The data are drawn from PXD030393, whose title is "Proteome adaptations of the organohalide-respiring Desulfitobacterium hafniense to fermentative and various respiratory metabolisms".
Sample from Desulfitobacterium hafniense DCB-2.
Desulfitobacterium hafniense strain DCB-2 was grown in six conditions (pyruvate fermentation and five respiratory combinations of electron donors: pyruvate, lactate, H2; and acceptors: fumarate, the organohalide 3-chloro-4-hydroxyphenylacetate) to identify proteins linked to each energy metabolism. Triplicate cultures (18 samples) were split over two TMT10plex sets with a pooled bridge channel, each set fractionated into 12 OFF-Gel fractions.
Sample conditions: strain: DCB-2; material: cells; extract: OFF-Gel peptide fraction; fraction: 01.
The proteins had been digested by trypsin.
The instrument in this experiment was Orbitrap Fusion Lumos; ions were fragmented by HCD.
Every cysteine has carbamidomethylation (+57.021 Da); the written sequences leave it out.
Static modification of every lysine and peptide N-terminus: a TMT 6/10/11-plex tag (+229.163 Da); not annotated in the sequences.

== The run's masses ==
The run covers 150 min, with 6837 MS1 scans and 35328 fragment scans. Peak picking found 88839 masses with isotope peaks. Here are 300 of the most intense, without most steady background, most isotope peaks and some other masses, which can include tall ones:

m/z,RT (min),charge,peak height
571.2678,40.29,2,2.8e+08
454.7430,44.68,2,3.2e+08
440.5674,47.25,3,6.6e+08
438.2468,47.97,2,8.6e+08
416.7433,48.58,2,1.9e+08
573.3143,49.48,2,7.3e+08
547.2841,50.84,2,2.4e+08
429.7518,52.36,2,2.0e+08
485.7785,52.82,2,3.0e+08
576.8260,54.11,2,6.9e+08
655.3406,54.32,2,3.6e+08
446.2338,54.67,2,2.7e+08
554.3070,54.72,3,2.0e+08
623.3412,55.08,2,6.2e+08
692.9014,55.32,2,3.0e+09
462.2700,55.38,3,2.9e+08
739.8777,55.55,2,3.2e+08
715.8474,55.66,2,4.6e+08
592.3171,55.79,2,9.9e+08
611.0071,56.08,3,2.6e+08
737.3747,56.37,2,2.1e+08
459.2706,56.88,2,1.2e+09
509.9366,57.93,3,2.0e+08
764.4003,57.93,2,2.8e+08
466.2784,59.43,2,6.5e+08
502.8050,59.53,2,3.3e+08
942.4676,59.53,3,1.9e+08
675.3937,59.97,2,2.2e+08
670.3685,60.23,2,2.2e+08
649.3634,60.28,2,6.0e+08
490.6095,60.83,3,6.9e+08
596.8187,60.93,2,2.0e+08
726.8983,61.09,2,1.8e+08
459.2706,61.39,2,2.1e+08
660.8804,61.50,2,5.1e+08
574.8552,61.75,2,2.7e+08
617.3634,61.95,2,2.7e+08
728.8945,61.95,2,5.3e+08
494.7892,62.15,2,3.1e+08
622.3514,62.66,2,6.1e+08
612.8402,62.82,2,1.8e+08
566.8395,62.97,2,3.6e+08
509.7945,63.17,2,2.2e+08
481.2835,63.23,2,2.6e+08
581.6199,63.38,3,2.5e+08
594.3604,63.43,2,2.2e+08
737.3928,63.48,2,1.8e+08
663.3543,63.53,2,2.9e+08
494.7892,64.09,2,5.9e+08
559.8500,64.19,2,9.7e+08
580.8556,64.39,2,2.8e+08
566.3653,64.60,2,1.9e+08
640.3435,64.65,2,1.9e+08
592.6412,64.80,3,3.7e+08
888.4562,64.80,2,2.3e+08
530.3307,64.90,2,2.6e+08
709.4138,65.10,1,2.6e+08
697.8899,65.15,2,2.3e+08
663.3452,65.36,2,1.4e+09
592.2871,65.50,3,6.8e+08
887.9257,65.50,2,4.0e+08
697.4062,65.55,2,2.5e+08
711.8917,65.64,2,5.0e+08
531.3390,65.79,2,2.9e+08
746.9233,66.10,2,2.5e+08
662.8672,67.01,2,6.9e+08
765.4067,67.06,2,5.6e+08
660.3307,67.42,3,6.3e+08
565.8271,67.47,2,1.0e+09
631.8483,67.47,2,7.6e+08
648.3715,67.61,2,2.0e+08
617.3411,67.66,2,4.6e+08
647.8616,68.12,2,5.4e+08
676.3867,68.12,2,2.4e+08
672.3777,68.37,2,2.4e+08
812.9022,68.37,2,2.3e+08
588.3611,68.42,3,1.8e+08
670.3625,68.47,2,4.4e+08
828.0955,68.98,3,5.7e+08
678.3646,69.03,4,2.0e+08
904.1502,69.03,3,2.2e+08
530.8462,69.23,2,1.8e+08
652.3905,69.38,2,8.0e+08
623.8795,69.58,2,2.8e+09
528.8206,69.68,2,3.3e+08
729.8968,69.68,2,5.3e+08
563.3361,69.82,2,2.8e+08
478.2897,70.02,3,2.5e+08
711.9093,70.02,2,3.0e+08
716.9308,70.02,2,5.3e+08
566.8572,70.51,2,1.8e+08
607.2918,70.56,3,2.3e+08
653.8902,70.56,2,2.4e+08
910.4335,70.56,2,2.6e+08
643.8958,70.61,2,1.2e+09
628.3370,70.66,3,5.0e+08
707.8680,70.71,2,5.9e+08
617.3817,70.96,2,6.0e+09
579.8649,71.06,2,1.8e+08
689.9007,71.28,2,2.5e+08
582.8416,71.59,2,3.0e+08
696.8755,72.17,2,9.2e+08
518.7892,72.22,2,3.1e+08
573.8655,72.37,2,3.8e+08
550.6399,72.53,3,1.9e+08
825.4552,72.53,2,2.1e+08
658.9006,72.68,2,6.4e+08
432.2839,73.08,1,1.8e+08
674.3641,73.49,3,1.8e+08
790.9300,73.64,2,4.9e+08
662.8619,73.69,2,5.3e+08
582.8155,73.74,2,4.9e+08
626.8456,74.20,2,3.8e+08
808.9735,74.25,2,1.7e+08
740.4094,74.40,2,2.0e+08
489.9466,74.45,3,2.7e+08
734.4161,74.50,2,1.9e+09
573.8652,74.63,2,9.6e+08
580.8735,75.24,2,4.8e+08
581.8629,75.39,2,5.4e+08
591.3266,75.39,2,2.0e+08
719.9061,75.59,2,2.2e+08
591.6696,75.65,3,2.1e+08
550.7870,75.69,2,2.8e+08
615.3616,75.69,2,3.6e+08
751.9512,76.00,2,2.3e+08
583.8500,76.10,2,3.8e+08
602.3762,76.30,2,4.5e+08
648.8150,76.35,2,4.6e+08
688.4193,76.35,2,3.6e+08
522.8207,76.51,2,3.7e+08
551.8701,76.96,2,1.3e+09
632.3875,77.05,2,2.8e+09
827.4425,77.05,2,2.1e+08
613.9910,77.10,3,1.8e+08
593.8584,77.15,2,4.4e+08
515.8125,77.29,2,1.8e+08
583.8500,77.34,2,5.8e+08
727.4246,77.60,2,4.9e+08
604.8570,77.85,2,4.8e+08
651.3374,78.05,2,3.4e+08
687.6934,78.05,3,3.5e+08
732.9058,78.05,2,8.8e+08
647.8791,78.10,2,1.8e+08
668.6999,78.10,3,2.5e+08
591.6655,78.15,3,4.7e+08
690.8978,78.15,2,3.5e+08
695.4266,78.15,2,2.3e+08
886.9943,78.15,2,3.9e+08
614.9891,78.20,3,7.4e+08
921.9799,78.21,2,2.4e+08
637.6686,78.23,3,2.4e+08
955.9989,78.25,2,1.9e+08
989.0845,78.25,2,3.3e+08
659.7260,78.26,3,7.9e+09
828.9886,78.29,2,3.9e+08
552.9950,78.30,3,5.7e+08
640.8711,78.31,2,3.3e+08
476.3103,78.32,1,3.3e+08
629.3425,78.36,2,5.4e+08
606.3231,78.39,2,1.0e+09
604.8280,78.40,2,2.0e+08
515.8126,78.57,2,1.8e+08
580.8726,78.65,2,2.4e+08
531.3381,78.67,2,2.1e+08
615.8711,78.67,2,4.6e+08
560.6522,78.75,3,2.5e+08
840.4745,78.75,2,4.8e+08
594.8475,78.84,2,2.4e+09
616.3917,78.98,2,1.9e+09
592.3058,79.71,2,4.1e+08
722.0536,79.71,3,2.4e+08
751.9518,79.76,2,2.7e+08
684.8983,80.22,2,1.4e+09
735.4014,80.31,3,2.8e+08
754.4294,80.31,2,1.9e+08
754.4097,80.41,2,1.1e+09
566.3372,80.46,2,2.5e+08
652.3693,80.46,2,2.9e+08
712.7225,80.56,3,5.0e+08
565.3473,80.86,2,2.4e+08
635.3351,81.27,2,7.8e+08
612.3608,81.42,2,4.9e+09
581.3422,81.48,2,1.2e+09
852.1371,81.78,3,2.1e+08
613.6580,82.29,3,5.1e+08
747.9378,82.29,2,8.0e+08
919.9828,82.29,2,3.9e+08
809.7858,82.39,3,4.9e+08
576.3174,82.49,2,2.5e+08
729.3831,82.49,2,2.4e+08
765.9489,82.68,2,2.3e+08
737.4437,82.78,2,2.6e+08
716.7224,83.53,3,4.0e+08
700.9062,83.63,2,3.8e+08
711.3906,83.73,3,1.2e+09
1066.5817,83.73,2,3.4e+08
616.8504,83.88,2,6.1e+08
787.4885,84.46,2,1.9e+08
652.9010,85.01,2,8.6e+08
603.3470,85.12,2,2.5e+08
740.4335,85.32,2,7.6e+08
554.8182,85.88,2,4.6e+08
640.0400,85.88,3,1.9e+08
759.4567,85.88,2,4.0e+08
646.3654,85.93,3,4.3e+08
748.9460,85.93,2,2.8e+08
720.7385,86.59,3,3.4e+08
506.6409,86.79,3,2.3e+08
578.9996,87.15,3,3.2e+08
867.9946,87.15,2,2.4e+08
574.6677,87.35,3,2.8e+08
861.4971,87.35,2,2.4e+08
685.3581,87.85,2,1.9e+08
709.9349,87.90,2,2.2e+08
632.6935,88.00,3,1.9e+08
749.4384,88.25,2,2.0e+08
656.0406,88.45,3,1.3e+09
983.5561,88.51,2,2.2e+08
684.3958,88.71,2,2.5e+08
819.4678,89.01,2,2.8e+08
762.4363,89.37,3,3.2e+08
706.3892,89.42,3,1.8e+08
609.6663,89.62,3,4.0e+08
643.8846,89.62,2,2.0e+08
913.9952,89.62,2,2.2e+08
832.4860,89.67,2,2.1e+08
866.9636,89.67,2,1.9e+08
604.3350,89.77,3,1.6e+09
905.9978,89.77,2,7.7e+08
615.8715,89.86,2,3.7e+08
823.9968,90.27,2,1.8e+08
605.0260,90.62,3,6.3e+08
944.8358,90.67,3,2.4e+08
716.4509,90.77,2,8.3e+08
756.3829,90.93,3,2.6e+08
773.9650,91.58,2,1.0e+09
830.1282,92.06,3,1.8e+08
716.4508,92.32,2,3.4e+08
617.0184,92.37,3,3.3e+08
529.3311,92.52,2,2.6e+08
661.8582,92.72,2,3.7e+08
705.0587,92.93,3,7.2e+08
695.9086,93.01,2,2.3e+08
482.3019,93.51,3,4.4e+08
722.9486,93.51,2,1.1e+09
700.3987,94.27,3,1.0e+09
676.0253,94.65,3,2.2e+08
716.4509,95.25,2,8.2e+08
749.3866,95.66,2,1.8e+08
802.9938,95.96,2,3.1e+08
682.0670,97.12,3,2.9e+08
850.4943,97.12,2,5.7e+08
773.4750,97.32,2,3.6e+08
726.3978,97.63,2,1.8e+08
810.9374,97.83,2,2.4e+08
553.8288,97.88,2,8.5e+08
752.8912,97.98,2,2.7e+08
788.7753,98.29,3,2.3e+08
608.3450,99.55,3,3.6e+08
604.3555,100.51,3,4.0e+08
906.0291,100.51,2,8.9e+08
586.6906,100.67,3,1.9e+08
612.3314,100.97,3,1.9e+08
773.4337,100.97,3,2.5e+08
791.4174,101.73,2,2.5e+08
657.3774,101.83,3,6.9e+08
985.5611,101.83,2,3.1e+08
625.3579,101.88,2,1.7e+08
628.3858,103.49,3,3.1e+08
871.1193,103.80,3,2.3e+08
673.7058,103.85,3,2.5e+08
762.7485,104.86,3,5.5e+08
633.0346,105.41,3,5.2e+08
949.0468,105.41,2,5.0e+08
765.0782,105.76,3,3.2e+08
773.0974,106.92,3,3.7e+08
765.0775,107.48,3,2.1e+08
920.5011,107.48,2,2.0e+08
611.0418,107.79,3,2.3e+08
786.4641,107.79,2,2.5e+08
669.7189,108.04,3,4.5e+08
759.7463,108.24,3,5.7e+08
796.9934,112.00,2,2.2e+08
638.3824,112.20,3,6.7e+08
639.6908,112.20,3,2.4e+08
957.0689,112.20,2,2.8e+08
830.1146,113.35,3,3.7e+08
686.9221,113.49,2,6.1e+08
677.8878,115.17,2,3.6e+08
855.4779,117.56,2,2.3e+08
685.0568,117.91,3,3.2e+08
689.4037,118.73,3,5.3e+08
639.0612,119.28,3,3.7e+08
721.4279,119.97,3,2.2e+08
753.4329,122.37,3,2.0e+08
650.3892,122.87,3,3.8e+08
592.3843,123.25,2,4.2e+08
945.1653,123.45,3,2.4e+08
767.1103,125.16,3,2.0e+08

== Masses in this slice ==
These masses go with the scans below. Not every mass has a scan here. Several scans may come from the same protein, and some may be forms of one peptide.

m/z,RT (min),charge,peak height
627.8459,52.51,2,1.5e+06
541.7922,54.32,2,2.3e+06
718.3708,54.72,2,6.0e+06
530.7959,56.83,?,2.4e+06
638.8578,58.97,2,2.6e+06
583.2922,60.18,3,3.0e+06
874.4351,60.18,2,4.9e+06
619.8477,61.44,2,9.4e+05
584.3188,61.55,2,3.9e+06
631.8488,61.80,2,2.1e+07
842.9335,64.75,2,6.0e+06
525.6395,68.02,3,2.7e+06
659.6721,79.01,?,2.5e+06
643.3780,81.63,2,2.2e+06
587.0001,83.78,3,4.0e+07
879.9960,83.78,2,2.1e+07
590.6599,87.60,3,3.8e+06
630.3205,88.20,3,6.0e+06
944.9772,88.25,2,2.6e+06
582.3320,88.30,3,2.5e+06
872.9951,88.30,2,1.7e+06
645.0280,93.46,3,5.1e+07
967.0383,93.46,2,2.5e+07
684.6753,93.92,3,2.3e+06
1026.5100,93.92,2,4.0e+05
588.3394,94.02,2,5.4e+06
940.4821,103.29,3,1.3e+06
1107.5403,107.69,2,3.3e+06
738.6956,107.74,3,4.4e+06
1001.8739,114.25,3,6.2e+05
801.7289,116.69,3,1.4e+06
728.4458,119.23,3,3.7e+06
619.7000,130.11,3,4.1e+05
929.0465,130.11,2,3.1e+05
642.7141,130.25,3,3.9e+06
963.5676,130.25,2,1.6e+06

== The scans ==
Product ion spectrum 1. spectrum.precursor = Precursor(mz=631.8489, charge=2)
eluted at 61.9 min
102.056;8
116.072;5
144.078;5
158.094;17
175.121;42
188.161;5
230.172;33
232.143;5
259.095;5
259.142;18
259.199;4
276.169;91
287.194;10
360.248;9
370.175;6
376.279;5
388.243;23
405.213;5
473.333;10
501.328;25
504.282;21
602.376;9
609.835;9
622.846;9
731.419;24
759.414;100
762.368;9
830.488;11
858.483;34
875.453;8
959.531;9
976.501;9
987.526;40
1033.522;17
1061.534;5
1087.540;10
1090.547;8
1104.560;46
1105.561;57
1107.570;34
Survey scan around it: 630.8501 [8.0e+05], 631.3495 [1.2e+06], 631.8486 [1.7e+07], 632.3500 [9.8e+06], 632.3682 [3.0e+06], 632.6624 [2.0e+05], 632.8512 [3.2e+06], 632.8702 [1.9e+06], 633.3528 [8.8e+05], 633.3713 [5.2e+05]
Interpretation: GTIEEVETR
Assignment confidence: firm, 99%
From: Small ribosomal subunit biogenesis GTPase RsgA (rsgA, B8FS71)
Peak identities:
102.06  imm E
158.09  y1-NH3
175.12  y1
230.17  whole tag
259.10  internal EE
259.14  y2-NH3
259.20  a1
276.17  y2
287.19  b1
360.25  a2
388.24  b2
405.21  y3
473.33  a3
501.33  b3
504.28  y4
622.85  precursor-H2O++
731.42  a5
759.41  b5
762.37  y6
830.49  a6
858.48  b6
875.45  y7
959.53  a7
976.50  y8
987.53  b7

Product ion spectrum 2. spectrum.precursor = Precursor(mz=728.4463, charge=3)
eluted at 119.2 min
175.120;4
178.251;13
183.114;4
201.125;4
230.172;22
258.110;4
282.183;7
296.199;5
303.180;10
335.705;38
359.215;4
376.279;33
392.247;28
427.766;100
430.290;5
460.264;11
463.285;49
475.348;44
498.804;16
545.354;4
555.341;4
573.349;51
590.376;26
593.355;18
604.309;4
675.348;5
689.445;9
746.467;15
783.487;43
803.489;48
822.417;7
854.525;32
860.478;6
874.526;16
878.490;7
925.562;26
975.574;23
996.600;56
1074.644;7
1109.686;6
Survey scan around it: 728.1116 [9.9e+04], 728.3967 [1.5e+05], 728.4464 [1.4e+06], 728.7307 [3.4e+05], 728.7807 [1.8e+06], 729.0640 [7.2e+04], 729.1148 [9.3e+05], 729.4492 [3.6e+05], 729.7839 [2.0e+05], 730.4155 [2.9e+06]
Interpretation: ETLPLAAAIVTAGGVDVK
Assignment confidence: firm, 99%
From: HI0933 family protein (Dhaf_3399, B8FPI5)
Peak identities:
183.11  internal VT-H2O
201.13  internal VT
230.17  whole tag
282.18  internal PLA
359.22  b1
376.28  y1
460.26  b2
475.35  y2
545.35  a3
555.34  b3-H2O
573.35  b3
590.38  y3
689.45  y4
746.47  y5
783.49  b5
803.49  y6
854.53  b6
874.53  y7
925.56  b7
975.57  y8
996.60  b8
1074.64  y9
1109.69  b9

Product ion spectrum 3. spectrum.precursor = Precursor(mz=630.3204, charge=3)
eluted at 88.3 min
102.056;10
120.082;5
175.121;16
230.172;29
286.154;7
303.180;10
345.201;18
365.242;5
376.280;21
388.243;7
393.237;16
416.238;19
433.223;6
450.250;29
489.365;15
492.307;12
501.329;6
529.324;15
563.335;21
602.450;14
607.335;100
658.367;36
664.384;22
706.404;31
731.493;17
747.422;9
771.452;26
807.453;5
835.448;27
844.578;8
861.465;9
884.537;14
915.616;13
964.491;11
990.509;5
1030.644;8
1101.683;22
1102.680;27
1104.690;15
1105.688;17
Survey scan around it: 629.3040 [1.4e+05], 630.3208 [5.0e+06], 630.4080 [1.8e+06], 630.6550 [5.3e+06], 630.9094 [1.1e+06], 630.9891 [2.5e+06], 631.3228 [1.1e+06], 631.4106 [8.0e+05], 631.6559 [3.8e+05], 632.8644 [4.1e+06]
Interpretation: YVDVEENM[Oxidation]TLFQR
Assignment confidence: firm, 99%
From: Thioredoxin domain protein (Dhaf_0241, B8G0P0)
Peak identities:
102.06  imm E
120.08  imm F
175.12  y1
230.17  whole tag
286.15  y2-NH3
303.18  y2
365.24  a1
393.24  b1
433.22  y3-NH3
450.25  y3
492.31  b2
563.34  y4
607.34  b3
664.38  y5
706.40  b4
747.42  y6-CH4SO
807.45  a5
835.45  b5
861.47  y7-CH4SO
964.49  b6
990.51  y8-CH4SO

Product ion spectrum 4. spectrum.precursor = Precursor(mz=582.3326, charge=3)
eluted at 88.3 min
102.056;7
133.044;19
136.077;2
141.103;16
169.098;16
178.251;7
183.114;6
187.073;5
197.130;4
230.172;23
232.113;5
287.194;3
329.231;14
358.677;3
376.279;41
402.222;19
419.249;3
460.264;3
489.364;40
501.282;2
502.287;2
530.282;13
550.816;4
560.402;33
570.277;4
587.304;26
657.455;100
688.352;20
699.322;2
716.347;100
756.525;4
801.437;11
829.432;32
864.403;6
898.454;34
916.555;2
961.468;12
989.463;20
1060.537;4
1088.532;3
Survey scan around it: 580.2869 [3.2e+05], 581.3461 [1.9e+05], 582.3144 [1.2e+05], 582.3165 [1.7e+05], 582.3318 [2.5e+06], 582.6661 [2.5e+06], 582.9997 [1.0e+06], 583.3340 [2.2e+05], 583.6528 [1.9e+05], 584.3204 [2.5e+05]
Interpretation: GDQGEICVPALK
Assignment confidence: firm, 99%
From: Ribosome maturation factor RimM (rimM, B8FRL4)
Peak identities:
102.06  imm E
133.04  imm C(cam)
141.10  internal PA-CO
169.10  internal PA
187.07  internal GE
197.13  internal VP
230.17  whole tag
287.19  b1
329.23  y4++
376.28  y1
402.22  b2
489.36  y2
502.29  a3
530.28  b3
560.40  y3
570.28  b4-NH3
587.30  b4
657.46  y4
688.35  a5
699.32  b5-NH3
716.35  b5
756.53  y5
801.44  a6
829.43  b6
916.56  y6
961.47  a7
989.46  b7
1060.54  a8
1088.53  b8

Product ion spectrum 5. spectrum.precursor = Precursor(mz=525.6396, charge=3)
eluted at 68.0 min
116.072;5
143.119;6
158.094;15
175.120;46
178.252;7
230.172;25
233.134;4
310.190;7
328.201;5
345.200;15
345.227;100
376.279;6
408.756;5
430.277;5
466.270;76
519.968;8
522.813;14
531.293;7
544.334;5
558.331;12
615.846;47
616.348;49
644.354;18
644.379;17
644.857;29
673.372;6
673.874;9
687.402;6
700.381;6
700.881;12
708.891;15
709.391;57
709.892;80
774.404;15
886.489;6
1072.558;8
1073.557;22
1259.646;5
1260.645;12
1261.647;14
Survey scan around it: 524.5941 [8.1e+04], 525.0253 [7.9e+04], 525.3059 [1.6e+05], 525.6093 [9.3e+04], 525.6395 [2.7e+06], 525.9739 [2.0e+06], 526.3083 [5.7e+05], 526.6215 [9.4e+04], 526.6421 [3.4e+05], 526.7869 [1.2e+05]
Interpretation: DKNDLADGLR
Assignment confidence: firm, 99%
From: Dimethylsulfoxide reductase, chain B (Dhaf_2564, B8FV82)
Peak identities:
158.09  y1-NH3
175.12  y1
230.17  whole tag
328.20  y3-NH3
345.20  b1
345.23  y3
408.76  b3++
466.27  b4++
519.97  precursor-NH3+++
522.81  b5++
531.29  y5
558.33  b6++
615.85  b7++
616.35  b7++ isotope
644.35  b8++
644.38  y6

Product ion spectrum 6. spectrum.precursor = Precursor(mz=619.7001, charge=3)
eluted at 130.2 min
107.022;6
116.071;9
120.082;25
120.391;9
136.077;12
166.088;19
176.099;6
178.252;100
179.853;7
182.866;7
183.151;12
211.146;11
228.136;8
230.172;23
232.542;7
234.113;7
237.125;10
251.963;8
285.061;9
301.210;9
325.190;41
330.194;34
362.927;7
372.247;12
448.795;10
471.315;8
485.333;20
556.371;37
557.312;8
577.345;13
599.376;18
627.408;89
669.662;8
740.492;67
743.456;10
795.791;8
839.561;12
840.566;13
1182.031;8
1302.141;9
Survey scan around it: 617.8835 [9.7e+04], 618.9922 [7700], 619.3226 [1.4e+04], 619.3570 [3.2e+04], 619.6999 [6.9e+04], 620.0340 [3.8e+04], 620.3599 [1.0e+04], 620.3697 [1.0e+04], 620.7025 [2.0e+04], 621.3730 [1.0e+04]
Interpretation: AAIAALVGSAEPLNIAF
Assignment confidence: firm, 99%
From: cysteine desulfurase (Dhaf_3910, B8FSD7)
Peak identities:
120.08  imm F
166.09  y1
183.15  internal PL-CO
211.15  internal PL
228.14  internal LN
230.17  whole tag
237.13  y2
301.21  b1
325.19  internal PLN
372.25  b2
485.33  b3
556.37  b4
577.35  y5
627.41  b5
740.49  b6
839.56  b7
840.57  b7 isotope

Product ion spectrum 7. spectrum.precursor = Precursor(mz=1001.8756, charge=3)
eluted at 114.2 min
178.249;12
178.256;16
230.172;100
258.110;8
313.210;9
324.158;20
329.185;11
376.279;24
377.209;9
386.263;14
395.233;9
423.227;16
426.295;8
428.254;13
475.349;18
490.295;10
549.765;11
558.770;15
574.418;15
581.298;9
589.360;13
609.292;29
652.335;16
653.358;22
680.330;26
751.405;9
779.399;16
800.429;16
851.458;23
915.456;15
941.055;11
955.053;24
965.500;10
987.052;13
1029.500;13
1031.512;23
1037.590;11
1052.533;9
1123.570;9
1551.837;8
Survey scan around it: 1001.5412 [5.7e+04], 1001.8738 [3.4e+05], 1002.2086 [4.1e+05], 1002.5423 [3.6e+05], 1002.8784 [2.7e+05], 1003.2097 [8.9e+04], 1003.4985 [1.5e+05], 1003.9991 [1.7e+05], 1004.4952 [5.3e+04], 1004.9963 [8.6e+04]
Interpretation: M[Oxidation]IYFDNSATTLIKPPEVGEAVAY
Assignment confidence: good, 90%
From: cysteine desulfurase (Dhaf_3910, B8FSD7)
Peak identities:
230.17  whole tag
258.11  internal GEA
324.16  internal PPE
377.21  b1
423.23  y4
426.30  b2-CH4SO
490.30  b2
589.36  b3-CH4SO
609.29  y6
653.36  b3
800.43  b4
851.46  b5-CH4SO
915.46  b5
965.50  b6-CH4SO
987.05  b13++
1029.50  b6
1031.51  y10
1052.53  b7-CH4SO
1123.57  b8-CH4SO
1551.84  b12-CH4SO

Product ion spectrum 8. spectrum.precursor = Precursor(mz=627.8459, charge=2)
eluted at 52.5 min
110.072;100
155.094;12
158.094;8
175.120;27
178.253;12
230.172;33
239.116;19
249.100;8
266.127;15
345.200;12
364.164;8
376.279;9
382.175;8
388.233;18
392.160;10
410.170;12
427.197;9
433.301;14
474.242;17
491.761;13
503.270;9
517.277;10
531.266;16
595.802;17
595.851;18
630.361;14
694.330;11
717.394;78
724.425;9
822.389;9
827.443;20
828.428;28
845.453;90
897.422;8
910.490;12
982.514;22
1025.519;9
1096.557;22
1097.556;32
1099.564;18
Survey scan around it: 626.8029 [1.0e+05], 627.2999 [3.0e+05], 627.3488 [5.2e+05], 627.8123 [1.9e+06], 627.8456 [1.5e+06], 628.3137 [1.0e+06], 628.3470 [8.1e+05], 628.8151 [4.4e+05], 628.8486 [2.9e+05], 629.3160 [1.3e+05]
Interpretation: DGEYQGK
Assignment confidence: good, 90%
From: Thioredoxin domain protein (Dhaf_0241, B8G0P0)
Peak identities:
230.17  whole tag
345.20  b1
376.28  y1
433.30  y2
503.27  a3
531.27  b3
694.33  b4
724.43  y4
822.39  b5
910.49  y6

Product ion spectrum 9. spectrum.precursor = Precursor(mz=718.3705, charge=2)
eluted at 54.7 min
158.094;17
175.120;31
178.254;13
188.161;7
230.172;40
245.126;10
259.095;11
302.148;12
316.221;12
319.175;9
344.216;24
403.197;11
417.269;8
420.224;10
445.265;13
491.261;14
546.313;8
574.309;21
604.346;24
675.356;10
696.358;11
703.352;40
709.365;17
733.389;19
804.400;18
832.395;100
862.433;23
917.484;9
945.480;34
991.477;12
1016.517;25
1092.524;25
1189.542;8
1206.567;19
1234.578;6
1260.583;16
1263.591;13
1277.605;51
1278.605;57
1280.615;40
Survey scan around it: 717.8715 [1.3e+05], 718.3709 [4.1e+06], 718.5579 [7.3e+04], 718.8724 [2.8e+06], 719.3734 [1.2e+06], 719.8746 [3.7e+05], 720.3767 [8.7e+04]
Interpretation: NTEEEIATGSR
Assignment confidence: firm, 99%
From: cysteine desulfurase (Dhaf_3910, B8FSD7)
Peak identities:
158.09  y1-NH3
175.12  y1
230.17  whole tag
245.13  y2-NH3
259.10  internal EE
302.15  y3-NH3
316.22  a1
319.18  y3
344.22  b1
403.20  y4-NH3
417.27  a2
420.22  y4
445.27  b2
491.26  y5
546.31  a3
574.31  b3
604.35  y6
675.36  a4
703.35  b4
709.37  precursor-H2O++
733.39  y7
804.40  a5
832.40  b5
862.43  y8
917.48  a6
945.48  b6
991.48  y9
1016.52  b7
1092.52  y10

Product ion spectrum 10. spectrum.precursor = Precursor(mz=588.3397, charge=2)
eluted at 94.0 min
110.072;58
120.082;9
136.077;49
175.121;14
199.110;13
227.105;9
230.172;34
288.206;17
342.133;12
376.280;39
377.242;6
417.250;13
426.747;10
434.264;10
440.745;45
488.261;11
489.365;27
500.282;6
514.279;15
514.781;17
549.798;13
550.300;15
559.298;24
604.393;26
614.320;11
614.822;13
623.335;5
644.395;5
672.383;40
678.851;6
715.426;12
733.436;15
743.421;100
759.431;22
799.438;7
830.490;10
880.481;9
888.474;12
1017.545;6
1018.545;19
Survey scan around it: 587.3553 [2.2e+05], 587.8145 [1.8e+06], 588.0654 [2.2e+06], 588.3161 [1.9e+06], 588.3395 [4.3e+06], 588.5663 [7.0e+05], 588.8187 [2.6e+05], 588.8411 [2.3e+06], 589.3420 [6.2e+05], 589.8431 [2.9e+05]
Interpretation: FGPLDELR
Assignment confidence: fair, 70%
Not ruled out: FGPIDELR (speculative, 15%)
From: Dimethylsulfoxide reductase, chain B (Dhaf_2564, B8FV82)
Peak identities under the best match:
120.08  imm F
175.12  y1
230.17  whole tag
288.21  y2
377.24  b1
417.25  y3
434.26  b2
759.43  b5
799.44  y7
888.47  b6
Apparently also in the isolation window: EEALAHFAEQYPEDLK (4+), giving y1 376.28, b2 488.26, y2 489.37, b3 559.30, y3 604.39, b4 672.38, y4 733.44, b5 743.42, y5 830.49, b6 880.48

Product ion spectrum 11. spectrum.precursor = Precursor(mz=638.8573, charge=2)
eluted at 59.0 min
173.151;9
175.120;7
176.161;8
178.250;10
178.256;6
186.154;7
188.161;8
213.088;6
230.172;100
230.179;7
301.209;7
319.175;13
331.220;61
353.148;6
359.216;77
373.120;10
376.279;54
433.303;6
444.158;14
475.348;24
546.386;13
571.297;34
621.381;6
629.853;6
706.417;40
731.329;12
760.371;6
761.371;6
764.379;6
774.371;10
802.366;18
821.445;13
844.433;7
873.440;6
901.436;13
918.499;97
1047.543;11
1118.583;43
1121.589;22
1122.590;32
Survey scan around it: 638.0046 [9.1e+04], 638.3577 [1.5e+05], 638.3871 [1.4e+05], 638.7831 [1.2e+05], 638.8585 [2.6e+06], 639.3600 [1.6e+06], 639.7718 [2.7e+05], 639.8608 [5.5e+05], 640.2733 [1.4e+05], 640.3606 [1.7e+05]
Interpretation: EPDCAVK
Assignment confidence: firm, 99%
From: Small ribosomal subunit biogenesis GTPase RsgA (rsgA, B8FS71)
Peak identities:
213.09  internal PD
230.17  whole tag
331.22  a1
359.22  b1
373.12  internal PDC
376.28  y1
444.16  internal PDCA
475.35  y2
546.39  y3
571.30  b3
629.85  precursor-H2O++
706.42  y4
731.33  b4
774.37  a5
802.37  b5
821.45  y5
873.44  a6
901.44  b6
918.50  y6

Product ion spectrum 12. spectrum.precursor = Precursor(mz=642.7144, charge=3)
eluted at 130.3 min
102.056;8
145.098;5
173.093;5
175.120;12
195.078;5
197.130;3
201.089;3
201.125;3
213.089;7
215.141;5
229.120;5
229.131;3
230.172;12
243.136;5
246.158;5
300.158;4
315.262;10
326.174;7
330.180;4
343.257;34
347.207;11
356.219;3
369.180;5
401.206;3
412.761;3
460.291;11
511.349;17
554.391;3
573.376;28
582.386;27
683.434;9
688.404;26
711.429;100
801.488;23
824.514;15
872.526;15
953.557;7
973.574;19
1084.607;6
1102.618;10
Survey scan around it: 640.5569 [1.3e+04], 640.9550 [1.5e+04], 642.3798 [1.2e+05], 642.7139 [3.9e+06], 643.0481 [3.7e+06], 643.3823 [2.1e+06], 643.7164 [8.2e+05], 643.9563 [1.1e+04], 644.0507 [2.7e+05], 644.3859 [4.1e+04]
Interpretation: IPAAEIETALDILTAR
Assignment confidence: firm, 99%
From: Putative Se/S carrier protein-like domain-containing protein (Dhaf_3909, B8FSD6)
Peak identities:
102.06  imm E
145.10  internal TA-CO
173.09  internal TA
175.12  y1
197.13  internal LT-H2O
201.09  internal AE
201.13  internal LD-CO
215.14  internal LT
229.12  internal LD
229.13  y2-NH3
230.17  whole tag
243.14  internal EI
246.16  y2
300.16  internal ALD
315.26  a1
330.18  y3-NH3
343.26  b1
347.21  y3
369.18  internal PAAE
401.21  internal TALD
460.29  y4
511.35  b3
554.39  a4
573.38  y5
582.39  b4
683.43  a5
688.40  y6
711.43  b5
801.49  y7
824.51  b6
872.53  y8
953.56  b7
973.57  y9
1084.61  y10-H2O
1102.62  y10

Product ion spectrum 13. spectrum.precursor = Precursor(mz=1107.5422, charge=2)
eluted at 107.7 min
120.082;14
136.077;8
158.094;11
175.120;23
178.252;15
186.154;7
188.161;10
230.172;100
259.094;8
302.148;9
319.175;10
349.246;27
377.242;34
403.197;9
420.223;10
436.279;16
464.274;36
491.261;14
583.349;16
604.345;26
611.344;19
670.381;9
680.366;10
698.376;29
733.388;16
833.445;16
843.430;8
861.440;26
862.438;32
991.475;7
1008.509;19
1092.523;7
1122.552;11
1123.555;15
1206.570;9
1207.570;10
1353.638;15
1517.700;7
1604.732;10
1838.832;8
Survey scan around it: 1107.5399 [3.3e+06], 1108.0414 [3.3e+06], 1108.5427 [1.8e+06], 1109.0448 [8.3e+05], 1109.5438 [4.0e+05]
Compared with scan 9, this peptide measures about 778.34 Da heavier. Shared peaks include that scan's y3, y4, y5, y6, y7, y8, y9 and y10. Shifted by that mass: that scan's b1 to 1122.55 (b7 here).
Interpretation: FSFSYFNTEEEIATGSR
Assignment confidence: firm, 99%
From: cysteine desulfurase (Dhaf_3910, B8FSD7)
Peak identities:
120.08  imm F
136.08  imm Y
158.09  y1-NH3
175.12  y1
230.17  whole tag
259.09  internal EE
302.15  y3-NH3
319.18  y3
349.25  a1
377.24  b1
403.20  y4-NH3
420.22  y4
436.28  a2
464.27  b2
491.26  y5
583.35  a3
604.35  y6
611.34  b3
670.38  a4
680.37  b4-H2O
698.38  b4
733.39  y7
833.45  a5
843.43  b5-H2O
861.44  b5
862.44  y8
991.48  y9
1008.51  b6
1092.52  y10
1122.55  b7
1123.56  b7 isotope
1206.57  y11
1207.57  y11 isotope
1353.64  y12

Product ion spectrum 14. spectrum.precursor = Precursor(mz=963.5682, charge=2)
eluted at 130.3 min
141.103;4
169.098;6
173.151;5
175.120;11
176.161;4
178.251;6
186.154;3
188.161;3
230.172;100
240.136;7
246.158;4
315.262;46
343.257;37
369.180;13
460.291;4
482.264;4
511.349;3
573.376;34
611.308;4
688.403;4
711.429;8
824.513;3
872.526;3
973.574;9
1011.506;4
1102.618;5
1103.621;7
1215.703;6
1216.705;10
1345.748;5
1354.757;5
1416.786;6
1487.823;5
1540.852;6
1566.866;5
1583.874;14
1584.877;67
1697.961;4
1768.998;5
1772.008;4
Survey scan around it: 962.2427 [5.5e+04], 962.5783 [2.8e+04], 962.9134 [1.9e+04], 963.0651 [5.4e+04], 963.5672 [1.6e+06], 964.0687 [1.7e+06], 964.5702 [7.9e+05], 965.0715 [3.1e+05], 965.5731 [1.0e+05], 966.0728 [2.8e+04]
Same neutral mass as scan 12, at another charge and at about the same time. The peaks in common include scan 12's y1, y2, y4, y5, y6, y8, y9 and y10.
Interpretation: IPAAEIETALDILTAR
Assignment confidence: firm, 99%
From: Putative Se/S carrier protein-like domain-containing protein (Dhaf_3909, B8FSD6)
Peak identities:
141.10  internal PA-CO
169.10  internal PA
175.12  y1
230.17  whole tag
240.14  internal PAA
246.16  y2
315.26  a1
343.26  b1
369.18  internal PAAE
460.29  y4
482.26  internal PAAEI
511.35  b3
573.38  y5
611.31  internal PAAEIE
688.40  y6
711.43  b5
824.51  b6
872.53  y8
973.57  y9
1102.62  y10
1103.62  y10 isotope
1215.70  y11
1583.87  y15

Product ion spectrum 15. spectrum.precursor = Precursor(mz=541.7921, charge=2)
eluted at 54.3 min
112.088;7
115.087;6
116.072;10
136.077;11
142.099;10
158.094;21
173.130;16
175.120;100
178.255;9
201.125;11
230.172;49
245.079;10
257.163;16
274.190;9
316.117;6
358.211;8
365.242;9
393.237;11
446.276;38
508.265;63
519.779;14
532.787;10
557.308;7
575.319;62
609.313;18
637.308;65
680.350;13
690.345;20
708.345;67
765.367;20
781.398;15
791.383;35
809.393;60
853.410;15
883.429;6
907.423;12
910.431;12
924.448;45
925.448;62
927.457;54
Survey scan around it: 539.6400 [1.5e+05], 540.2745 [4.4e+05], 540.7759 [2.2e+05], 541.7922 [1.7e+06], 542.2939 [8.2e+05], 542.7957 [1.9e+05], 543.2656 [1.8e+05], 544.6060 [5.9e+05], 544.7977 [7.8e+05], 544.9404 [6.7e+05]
Interpretation: YDEATVR
Assignment confidence: firm, 99%
From: Superoxide dismutase (Dhaf_1236, B8G178)
Peak identities:
112.09  imm R-NH3
136.08  imm Y
158.09  y1-NH3
173.13  internal TV-CO
175.12  y1
201.13  internal TV
230.17  whole tag
245.08  internal DE
257.16  y2-NH3
274.19  y2
316.12  internal DEA
358.21  y3-NH3
365.24  a1
393.24  b1
446.28  y4
508.27  b2
532.79  precursor-H2O++
557.31  y5-H2O
575.32  y5
609.31  a3
637.31  b3
680.35  a4
690.35  y6
708.35  b4
781.40  a5
791.38  b5-H2O
809.39  b5

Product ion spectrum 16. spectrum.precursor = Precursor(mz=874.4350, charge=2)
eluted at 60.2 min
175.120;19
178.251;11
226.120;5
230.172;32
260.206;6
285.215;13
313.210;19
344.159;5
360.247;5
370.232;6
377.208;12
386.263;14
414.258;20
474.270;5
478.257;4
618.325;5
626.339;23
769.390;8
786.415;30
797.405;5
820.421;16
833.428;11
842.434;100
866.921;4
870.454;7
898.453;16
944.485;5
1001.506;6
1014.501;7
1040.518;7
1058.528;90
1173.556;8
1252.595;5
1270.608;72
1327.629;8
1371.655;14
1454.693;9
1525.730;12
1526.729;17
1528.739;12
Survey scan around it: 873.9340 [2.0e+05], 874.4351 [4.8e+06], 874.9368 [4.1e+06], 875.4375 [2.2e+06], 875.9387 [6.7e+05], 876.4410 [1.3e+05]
Interpretation: M[Oxidation]TPDGGGTPAGSLGER
Assignment confidence: firm, 99%
From: Superoxide dismutase (Dhaf_1236, B8G178)
Peak identities:
175.12  y1
226.12  internal PAG
230.17  whole tag
344.16  y3-NH3
377.21  b1
414.26  b2-CH4SO
474.27  y4
478.26  b2
618.33  y6
626.34  b4-CH4SO
769.39  y8-NH3
786.42  y8
797.41  b7-CH4SO
842.43  precursor-CH4SO++
898.45  b8-CH4SO
944.49  y10
1001.51  y11
1040.52  y12-H2O
1058.53  y12
1173.56  y13
1252.60  y14-H2O
1270.61  y14
1371.66  y15

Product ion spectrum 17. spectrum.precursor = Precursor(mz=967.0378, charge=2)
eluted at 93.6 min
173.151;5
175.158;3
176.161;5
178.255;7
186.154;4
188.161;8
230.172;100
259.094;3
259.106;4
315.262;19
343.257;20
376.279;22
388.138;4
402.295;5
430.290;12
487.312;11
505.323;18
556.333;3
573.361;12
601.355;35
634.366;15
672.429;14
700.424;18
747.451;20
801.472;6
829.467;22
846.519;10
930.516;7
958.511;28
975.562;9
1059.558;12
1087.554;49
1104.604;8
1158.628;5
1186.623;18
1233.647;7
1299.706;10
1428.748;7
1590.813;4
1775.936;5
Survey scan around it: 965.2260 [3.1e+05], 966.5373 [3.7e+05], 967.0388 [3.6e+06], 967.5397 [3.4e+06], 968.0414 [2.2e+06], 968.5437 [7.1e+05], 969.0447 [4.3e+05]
Interpretation: LSGNVEEEVLEEK
Assignment confidence: firm, 99%
From: Thioredoxin domain protein (Dhaf_0241, B8G0P0)
Peak identities:
230.17  whole tag
259.09  internal EE
259.11  internal SGN
315.26  a1
343.26  b1
376.28  y1
388.14  internal EEE
402.30  a2
430.29  b2
487.31  b3
505.32  y2
573.36  a4
601.36  b4
634.37  y3
672.43  a5
700.42  b5
747.45  y4
801.47  a6
829.47  b6
846.52  y5
930.52  a7
958.51  b7
975.56  y6
1059.56  a8
1087.55  b8
1104.60  y7
1158.63  a9
1186.62  b9
1233.65  y8
1299.71  b10
1428.75  b11
1590.81  y12

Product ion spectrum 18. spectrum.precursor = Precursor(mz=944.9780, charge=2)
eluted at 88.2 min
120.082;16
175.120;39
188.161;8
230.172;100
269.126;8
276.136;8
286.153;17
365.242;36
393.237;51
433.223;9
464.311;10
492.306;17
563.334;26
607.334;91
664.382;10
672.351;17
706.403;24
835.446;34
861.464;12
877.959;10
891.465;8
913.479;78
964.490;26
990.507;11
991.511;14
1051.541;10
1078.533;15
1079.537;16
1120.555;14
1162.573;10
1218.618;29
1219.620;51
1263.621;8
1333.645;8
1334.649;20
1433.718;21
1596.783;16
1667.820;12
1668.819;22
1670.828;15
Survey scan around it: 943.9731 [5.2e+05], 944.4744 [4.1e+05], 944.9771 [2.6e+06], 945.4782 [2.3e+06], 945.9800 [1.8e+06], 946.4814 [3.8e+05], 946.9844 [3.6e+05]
The same neutral mass as scan 3, in a different charge state and at about the same time. Shared peaks include that scan's b2, b3, b4, b5, b6, y1, y4 and y5.
Interpretation: YVDVEENM[Oxidation]TLFQR
Assignment confidence: firm, 99%
From: Thioredoxin domain protein (Dhaf_0241, B8G0P0)
Peak identities:
120.08  imm F
175.12  y1
230.17  whole tag
276.14  internal FQ
286.15  y2-NH3
365.24  a1
393.24  b1
433.22  y3-NH3
464.31  a2
492.31  b2
563.33  y4
607.33  b3
664.38  y5
706.40  b4
835.45  b5
861.46  y7-CH4SO
964.49  b6
990.51  y8-CH4SO
1078.53  b7
1079.54  b7 isotope
1218.62  y10-CH4SO
1333.65  y11-CH4SO

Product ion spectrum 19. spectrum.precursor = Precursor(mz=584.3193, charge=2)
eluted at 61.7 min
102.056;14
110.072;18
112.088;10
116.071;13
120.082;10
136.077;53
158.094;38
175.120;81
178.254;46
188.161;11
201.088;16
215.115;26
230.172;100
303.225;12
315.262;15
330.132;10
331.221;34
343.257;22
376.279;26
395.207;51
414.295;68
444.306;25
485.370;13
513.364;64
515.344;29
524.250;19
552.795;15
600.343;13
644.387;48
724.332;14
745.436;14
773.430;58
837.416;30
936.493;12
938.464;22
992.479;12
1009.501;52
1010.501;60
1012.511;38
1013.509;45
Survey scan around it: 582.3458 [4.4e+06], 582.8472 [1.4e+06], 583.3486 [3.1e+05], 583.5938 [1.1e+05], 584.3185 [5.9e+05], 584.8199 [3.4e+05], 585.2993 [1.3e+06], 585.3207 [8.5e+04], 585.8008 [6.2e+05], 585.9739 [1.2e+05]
Interpretation: TIAEEYGR
Assignment confidence: firm, 99%
From: cysteine desulfurase (Dhaf_3910, B8FSD7)
Peak identities:
102.06  imm E
112.09  imm R-NH3
136.08  imm Y
158.09  y1-NH3
175.12  y1
201.09  internal AE
215.12  y2-NH3
230.17  whole tag
303.23  a1
330.13  internal AEE
331.22  b1
395.21  y3
444.31  b2
515.34  b3
524.25  y4
644.39  b4
724.33  y6
745.44  a5
773.43  b5
837.42  y7
936.49  b6

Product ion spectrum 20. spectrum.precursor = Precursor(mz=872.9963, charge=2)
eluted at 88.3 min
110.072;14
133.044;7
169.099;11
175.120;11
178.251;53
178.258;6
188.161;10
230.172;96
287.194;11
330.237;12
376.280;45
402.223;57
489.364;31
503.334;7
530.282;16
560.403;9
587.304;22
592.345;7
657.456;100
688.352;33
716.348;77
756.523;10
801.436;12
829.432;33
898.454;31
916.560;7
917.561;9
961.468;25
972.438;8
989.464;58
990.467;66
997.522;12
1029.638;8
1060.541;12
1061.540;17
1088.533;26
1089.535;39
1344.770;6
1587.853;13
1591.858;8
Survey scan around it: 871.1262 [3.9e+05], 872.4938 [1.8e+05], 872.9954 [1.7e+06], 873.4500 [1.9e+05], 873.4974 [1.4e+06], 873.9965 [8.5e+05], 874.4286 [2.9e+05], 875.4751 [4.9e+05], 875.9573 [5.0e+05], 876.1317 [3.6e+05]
Same neutral mass as scan 4, in a different charge state and at about the same time. The peaks in common include scan 4's b7, b8, y1, y2, y3, y4, y5 and y6.
Interpretation: GDQGEICVPALK
Assignment confidence: firm, 99%
From: Ribosome maturation factor RimM (rimM, B8FRL4)
Peak identities:
133.04  imm C(cam)
169.10  internal PA
230.17  whole tag
287.19  b1
376.28  y1
402.22  b2
489.36  y2
530.28  b3
560.40  y3
587.30  b4
657.46  y4
688.35  a5
716.35  b5
756.52  y5
801.44  a6
829.43  b6
916.56  y6
961.47  a7
972.44  b7-NH3
989.46  b7
990.47  b7 isotope
1029.64  y7
1060.54  a8
1088.53  b8

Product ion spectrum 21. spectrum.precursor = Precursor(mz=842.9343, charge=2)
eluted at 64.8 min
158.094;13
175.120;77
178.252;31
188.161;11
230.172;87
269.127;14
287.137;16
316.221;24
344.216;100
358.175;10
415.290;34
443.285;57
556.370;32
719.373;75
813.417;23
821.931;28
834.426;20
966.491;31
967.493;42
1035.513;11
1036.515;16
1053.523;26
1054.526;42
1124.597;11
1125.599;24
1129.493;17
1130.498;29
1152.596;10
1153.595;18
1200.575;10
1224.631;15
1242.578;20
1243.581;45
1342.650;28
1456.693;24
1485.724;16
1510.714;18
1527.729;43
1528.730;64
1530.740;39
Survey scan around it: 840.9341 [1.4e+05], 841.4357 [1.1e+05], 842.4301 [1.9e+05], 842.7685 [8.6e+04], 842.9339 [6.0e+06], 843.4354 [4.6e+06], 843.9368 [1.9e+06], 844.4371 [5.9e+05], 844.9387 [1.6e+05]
Interpretation: unassigned

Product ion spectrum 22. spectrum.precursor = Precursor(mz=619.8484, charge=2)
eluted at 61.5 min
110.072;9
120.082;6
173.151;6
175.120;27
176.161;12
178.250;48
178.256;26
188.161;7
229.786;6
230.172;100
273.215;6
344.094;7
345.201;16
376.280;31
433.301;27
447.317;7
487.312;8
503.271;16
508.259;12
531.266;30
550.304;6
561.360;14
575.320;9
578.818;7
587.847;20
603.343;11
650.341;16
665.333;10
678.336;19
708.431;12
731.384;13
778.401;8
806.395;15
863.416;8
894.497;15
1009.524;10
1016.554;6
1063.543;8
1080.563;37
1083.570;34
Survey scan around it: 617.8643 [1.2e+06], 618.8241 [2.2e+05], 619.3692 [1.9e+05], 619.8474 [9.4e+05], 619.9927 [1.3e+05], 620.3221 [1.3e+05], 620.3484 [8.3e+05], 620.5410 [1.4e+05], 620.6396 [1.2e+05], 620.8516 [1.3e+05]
Interpretation: DGEFQGK
Assignment confidence: firm, 99%
From: a variant or close relative of Thioredoxin domain protein (Dhaf_0241, B8G0P0)
Peak identities:
120.08  imm F
230.17  whole tag
345.20  b1
376.28  y1
433.30  y2
503.27  a3
531.27  b3
561.36  y3
650.34  a4
678.34  b4
708.43  y4
778.40  a5
806.40  b5
863.42  b6
894.50  y6

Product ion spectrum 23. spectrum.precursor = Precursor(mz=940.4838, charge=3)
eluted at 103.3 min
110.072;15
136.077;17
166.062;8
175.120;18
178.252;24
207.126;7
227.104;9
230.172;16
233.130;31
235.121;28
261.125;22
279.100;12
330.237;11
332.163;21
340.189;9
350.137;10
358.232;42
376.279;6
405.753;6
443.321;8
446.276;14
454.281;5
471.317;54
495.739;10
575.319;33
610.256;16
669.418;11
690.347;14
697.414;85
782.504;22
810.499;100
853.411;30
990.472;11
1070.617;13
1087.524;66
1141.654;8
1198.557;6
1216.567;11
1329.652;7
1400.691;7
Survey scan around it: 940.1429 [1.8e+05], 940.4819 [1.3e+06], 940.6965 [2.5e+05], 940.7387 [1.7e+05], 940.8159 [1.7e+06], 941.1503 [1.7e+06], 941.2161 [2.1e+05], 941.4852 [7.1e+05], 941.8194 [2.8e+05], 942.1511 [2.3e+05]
Relative to scan 15, this peptide measures about 1736.86 Da heavier. Recurring here: scan 15's y1, y4, y5 and y6.
Interpretation: QLPELPYAYDALEPHYDEATVR
Assignment confidence: firm, 99%
From: Superoxide dismutase (Dhaf_1236, B8G178)
Peak identities:
110.07  imm H
136.08  imm Y
175.12  y1
207.13  internal PH-CO
227.10  internal PE
230.17  whole tag
233.13  internal PY-CO
235.12  internal PH
261.13  internal PY
279.10  internal YD
330.24  a1
332.16  internal PYA
340.19  internal LPE
350.14  internal AYD
358.23  b1
443.32  a2
446.28  y4
471.32  b2
495.74  y8++
575.32  y5
610.26  internal PYAYD
669.42  a4
690.35  y6
697.41  b4
782.50  a5
810.50  b5
853.41  y7
990.47  y8
1070.62  b7
1087.52  y9
1141.65  b8
1198.56  y10-H2O
1216.57  y10
1329.65  y11
1400.69  y12

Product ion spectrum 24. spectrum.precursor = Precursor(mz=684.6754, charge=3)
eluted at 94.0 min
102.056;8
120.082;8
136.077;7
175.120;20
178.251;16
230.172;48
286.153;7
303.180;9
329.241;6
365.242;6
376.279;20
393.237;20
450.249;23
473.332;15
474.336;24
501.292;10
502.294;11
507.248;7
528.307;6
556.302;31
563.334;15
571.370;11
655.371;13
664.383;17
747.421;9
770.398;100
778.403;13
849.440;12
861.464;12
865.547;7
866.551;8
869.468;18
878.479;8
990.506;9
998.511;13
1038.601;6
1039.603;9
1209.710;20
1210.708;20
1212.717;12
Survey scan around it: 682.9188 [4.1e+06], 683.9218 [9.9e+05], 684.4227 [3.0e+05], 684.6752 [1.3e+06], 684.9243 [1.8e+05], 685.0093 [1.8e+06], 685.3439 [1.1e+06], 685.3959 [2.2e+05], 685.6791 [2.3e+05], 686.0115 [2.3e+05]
Compared with scan 18, this peptide measures about 163.06 Da heavier. Shared peaks include scan 18's b1, y1, y4 and y5. Moved by the same mass: that scan's b2 to 655.37 (b3 here), b3 to 770.40 (b4 here), b4 to 869.47 (b5 here), b5 to 998.51 (b6 here).
Interpretation: YYVDVEENM[Oxidation]TLFQR
Assignment confidence: firm, 99%
From: Thioredoxin domain protein (Dhaf_0241, B8G0P0)
Peak identities:
102.06  imm E
120.08  imm F
136.08  imm Y
175.12  y1
230.17  whole tag
286.15  y2-NH3
303.18  y2
365.24  a1
393.24  b1
450.25  y3
528.31  a2
556.30  b2
563.33  y4
655.37  b3
664.38  y5
747.42  y6-CH4SO
770.40  b4
861.46  y7-CH4SO
869.47  b5
990.51  y8-CH4SO
998.51  b6

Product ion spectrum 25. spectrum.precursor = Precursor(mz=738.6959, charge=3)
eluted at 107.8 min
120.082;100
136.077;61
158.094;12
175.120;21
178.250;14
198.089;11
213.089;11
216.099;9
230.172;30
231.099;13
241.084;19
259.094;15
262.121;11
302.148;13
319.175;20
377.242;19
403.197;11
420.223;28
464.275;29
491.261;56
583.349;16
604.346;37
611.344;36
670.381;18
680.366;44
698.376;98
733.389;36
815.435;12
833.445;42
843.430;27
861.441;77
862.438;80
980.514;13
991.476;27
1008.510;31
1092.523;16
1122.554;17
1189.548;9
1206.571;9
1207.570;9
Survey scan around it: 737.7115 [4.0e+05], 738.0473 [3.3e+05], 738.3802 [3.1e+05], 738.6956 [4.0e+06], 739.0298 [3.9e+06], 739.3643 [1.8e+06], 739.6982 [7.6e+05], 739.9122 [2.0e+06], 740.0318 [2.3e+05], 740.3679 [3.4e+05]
The same neutral mass as scan 13, in a different charge state and at about the same time. The peaks in common include that scan's y4, y5, y6, y7, y8, y9, y10 and y11.
Interpretation: FSFSYFNTEEEIATGSR
Assignment confidence: firm, 99%
From: cysteine desulfurase (Dhaf_3910, B8FSD7)
Peak identities:
120.08  imm F
136.08  imm Y
158.09  y1-NH3
175.12  y1
198.09  internal NT-H2O
213.09  internal TE-H2O
216.10  internal NT
230.17  whole tag
231.10  internal TE
241.08  internal EE-H2O
259.09  internal EE
262.12  internal FN
302.15  y3-NH3
319.18  y3
377.24  b1
403.20  y4-NH3
420.22  y4
464.28  b2
491.26  y5
583.35  a3
604.35  y6
611.34  b3
670.38  a4
680.37  b4-H2O
698.38  b4
733.39  y7
833.45  a5
843.43  b5-H2O
861.44  b5
862.44  y8
980.51  a6
991.48  y9
1008.51  b6
1092.52  y10
1122.55  b7
1189.55  y11-NH3
1206.57  y11
1207.57  y11 isotope

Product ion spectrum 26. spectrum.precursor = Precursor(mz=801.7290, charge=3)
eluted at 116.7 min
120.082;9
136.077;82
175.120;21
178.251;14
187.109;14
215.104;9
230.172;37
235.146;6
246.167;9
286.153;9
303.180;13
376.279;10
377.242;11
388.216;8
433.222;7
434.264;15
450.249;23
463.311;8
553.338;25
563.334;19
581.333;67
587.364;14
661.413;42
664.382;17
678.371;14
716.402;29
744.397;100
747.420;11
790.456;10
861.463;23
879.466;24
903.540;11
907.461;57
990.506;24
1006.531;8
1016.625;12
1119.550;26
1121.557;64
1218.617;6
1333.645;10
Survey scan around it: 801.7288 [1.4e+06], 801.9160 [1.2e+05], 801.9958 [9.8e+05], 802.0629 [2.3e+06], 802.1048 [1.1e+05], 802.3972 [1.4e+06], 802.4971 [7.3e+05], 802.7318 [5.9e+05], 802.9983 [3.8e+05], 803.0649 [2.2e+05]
Relative to scan 24, this peptide measures about 351.16 Da heavier. The peaks in common include that scan's y1, y2, y3, y4 and y5. Shifted by that mass: scan 24's b1 to 744.40 (b4 here), b2 to 907.46 (b5 here), b3 to 1006.53 (b6 here), b4 to 1121.56 (b7 here).
Interpretation: FGFYYVDVEENM[Oxidation]TLFQR
Assignment confidence: firm, 99%
From: Thioredoxin domain protein (Dhaf_0241, B8G0P0)
Peak identities:
120.08  imm F
136.08  imm Y
175.12  y1
187.11  internal VD-CO
215.10  internal VD
230.17  whole tag
286.15  y2-NH3
303.18  y2
377.24  b1
433.22  y3-NH3
434.26  b2
450.25  y3
553.34  a3
563.33  y4
581.33  b3
664.38  y5
716.40  a4
744.40  b4
747.42  y6-CH4SO
861.46  y7-CH4SO
879.47  a5
907.46  b5
990.51  y8-CH4SO
1006.53  b6
1119.55  y9-CH4SO
1121.56  b7
1218.62  y10-CH4SO
1333.65  y11-CH4SO

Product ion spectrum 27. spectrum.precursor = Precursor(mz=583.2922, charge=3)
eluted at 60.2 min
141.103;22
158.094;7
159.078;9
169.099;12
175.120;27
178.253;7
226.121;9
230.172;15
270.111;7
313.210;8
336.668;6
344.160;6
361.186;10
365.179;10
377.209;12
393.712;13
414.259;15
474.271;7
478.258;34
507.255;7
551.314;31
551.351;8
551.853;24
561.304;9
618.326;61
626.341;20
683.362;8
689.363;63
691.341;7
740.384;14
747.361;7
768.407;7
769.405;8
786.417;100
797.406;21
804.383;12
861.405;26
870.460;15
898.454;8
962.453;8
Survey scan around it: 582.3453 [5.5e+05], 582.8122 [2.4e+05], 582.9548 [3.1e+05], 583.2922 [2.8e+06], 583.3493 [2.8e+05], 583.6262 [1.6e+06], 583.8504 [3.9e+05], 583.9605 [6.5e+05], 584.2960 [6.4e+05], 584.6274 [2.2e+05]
The same neutral mass as scan 16, at another charge and at about the same time. Recurring here: that scan's b1, b2, y1, y4, y6 and y8.
Interpretation: M[Oxidation]TPDGGGTPAGSLGER
Assignment confidence: firm, 99%
From: Superoxide dismutase (Dhaf_1236, B8G178)
Peak identities:
141.10  internal PA-CO
158.09  y1-NH3
159.08  internal GT
169.10  internal PA
175.12  y1
226.12  internal PAG
230.17  whole tag
270.11  internal PDG
336.67  y7-NH3++
344.16  y3-NH3
361.19  y3
377.21  b1
393.71  y8++
414.26  b2-CH4SO
474.27  y4
478.26  b2
561.30  y5
618.33  y6
626.34  b4-CH4SO
683.36  b5-CH4SO
689.36  y7
740.38  b6-CH4SO
747.36  b5
768.41  y8-H2O
786.42  y8
797.41  b7-CH4SO
804.38  b6
861.41  b7
898.45  b8-CH4SO
962.45  b8

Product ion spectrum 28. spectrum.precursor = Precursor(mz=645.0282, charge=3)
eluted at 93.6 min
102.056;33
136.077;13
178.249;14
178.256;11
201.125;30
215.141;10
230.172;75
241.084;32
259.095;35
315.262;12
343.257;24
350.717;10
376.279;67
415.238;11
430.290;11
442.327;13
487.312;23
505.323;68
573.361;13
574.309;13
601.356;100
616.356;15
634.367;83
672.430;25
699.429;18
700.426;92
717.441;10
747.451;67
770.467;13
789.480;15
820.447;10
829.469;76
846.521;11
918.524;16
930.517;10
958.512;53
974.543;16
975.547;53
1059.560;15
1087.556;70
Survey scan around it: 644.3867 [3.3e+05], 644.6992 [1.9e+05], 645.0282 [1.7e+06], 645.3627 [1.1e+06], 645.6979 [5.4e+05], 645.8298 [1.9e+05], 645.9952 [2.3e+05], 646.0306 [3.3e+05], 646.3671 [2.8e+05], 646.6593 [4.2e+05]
The same neutral mass as scan 17, at another charge and at about the same time. The peaks in common include that scan's b6, b7, b8, y1, y2, y3, y4 and y5.
Interpretation: LSGNVEEEVLEEK
Assignment confidence: firm, 99%
From: Thioredoxin domain protein (Dhaf_0241, B8G0P0)
Peak identities:
102.06  imm E
230.17  whole tag
241.08  internal EE-H2O
259.10  internal EE
315.26  a1
343.26  b1
376.28  y1
430.29  b2
487.31  b3
505.32  y2
573.36  a4
601.36  b4
616.36  y3-H2O
634.37  y3
672.43  a5
700.43  b5
747.45  y4
829.47  b6
846.52  y5
930.52  a7
958.51  b7
1059.56  a8
1087.56  b8

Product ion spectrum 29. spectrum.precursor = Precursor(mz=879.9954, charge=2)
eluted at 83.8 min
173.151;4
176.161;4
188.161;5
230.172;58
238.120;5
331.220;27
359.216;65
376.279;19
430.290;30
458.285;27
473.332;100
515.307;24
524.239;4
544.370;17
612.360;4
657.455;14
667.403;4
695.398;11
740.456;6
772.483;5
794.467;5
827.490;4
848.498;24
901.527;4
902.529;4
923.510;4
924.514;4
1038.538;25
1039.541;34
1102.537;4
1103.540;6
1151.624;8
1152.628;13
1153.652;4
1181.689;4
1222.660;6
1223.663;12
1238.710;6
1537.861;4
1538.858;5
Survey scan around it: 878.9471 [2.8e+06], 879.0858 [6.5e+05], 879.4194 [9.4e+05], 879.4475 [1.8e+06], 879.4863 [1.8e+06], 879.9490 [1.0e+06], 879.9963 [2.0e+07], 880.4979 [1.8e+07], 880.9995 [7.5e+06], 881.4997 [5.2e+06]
Interpretation: EVGPM[Oxidation]VEDLAPK
Assignment confidence: firm, 99%
From: Thioredoxin domain protein (Dhaf_0241, B8G0P0)
Peak identities:
230.17  whole tag
331.22  a1
359.22  b1
376.28  y1
430.29  a2
458.29  b2
473.33  y2
515.31  b3
544.37  y3
612.36  b4
657.46  y4
695.40  b5-CH4SO
772.48  y5
794.47  b6-CH4SO
901.53  y6
902.53  y6 isotope
923.51  b7-CH4SO
1038.54  b8-CH4SO
1102.54  b8
1151.62  b9-CH4SO
1222.66  b10-CH4SO

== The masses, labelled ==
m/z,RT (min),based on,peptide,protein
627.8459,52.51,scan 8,DGEYQGK,Thioredoxin domain protein (B8G0P0)
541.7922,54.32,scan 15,YDEATVR,Superoxide dismutase (B8G178)
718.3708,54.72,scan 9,NTEEEIATGSR,cysteine desulfurase (B8FSD7)
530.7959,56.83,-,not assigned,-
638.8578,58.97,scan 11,EPDCAVK,rsgA
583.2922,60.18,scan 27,M[Oxidation]TPDGGGTPAGSLGER,Superoxide dismutase (B8G178)
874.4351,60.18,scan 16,M[Oxidation]TPDGGGTPAGSLGER,Superoxide dismutase (B8G178)
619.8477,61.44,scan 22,DGEFQGK,a variant or close relative of Thioredoxin domain protein (B8G0P0)
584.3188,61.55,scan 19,TIAEEYGR,cysteine desulfurase (B8FSD7)
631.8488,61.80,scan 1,GTIEEVETR,rsgA
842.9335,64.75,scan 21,not assigned,-
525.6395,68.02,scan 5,DKNDLADGLR,"Dimethylsulfoxide reductase, chain B (B8FV82)"
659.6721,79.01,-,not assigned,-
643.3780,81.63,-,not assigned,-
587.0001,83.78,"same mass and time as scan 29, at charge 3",EVGPM[Oxidation]VEDLAPK,Thioredoxin domain protein (B8G0P0)
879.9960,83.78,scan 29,EVGPM[Oxidation]VEDLAPK,Thioredoxin domain protein (B8G0P0)
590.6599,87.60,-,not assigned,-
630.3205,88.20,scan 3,YVDVEENM[Oxidation]TLFQR,Thioredoxin domain protein (B8G0P0)
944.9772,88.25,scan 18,YVDVEENM[Oxidation]TLFQR,Thioredoxin domain protein (B8G0P0)
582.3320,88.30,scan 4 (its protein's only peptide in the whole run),GDQGEICVPALK,rimM (rests on one peptide)
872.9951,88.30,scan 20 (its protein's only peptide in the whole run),GDQGEICVPALK,rimM (rests on one peptide)
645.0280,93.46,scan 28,LSGNVEEEVLEEK,Thioredoxin domain protein (B8G0P0)
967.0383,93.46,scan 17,LSGNVEEEVLEEK,Thioredoxin domain protein (B8G0P0)
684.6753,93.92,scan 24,YYVDVEENM[Oxidation]TLFQR,Thioredoxin domain protein (B8G0P0)
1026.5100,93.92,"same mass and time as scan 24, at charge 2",YYVDVEENM[Oxidation]TLFQR,Thioredoxin domain protein (B8G0P0)
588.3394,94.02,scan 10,FGPLDELR (I or L uncertain),"Dimethylsulfoxide reductase, chain B (B8FV82)"
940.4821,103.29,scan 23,QLPELPYAYDALEPHYDEATVR,Superoxide dismutase (B8G178)
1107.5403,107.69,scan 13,FSFSYFNTEEEIATGSR,cysteine desulfurase (B8FSD7)
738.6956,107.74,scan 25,FSFSYFNTEEEIATGSR,cysteine desulfurase (B8FSD7)
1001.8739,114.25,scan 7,M[Oxidation]IYFDNSATTLIKPPEVGEAVAY,cysteine desulfurase (B8FSD7)
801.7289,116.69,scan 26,FGFYYVDVEENM[Oxidation]TLFQR,Thioredoxin domain protein (B8G0P0)
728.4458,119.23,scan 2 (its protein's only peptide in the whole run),ETLPLAAAIVTAGGVDVK,HI0933 family protein (B8FPI5) (rests on one peptide)
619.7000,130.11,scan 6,AAIAALVGSAEPLNIAF,cysteine desulfurase (B8FSD7)
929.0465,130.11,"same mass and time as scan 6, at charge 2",AAIAALVGSAEPLNIAF,cysteine desulfurase (B8FSD7)
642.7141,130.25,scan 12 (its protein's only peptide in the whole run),IPAAEIETALDILTAR,Putative Se/S carrier protein-like domain-containing protein (B8FSD6) (rests on one peptide)
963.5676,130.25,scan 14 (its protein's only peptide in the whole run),IPAAEIETALDILTAR,Putative Se/S carrier protein-like domain-containing protein (B8FSD6) (rests on one peptide)

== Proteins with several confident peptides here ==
- Scans 1 and 11: 2 peptides of Small ribosomal subunit biogenesis GTPase RsgA (rsgA, B8FS71). These scans cover residues 54-62 and 260-266 of its 296 residues.
- Scans 3, 8, 17, 18, 22, 24, 26, 28 and 29: 7 peptides of Thioredoxin domain protein (Dhaf_0241, B8G0P0) or of its close relatives.
- Scans 5 and 10: 2 peptides of Dimethylsulfoxide reductase, chain B (Dhaf_2564, B8FV82). These scans cover residues 26-35 and 151-158 of its 190 residues.
- Scans 6, 7, 9, 13, 19 and 25: 5 peptides of cysteine desulfurase (Dhaf_3910, B8FSD7). These scans cover residues 1-23, 51-67, 349-365 and 369-376 of its 376 residues.
- Scans 15, 16, 23 and 27: 3 peptides of Superoxide dismutase (Dhaf_1236, B8G178). These scans cover residues 4-25 and 82-97 of its 198 residues.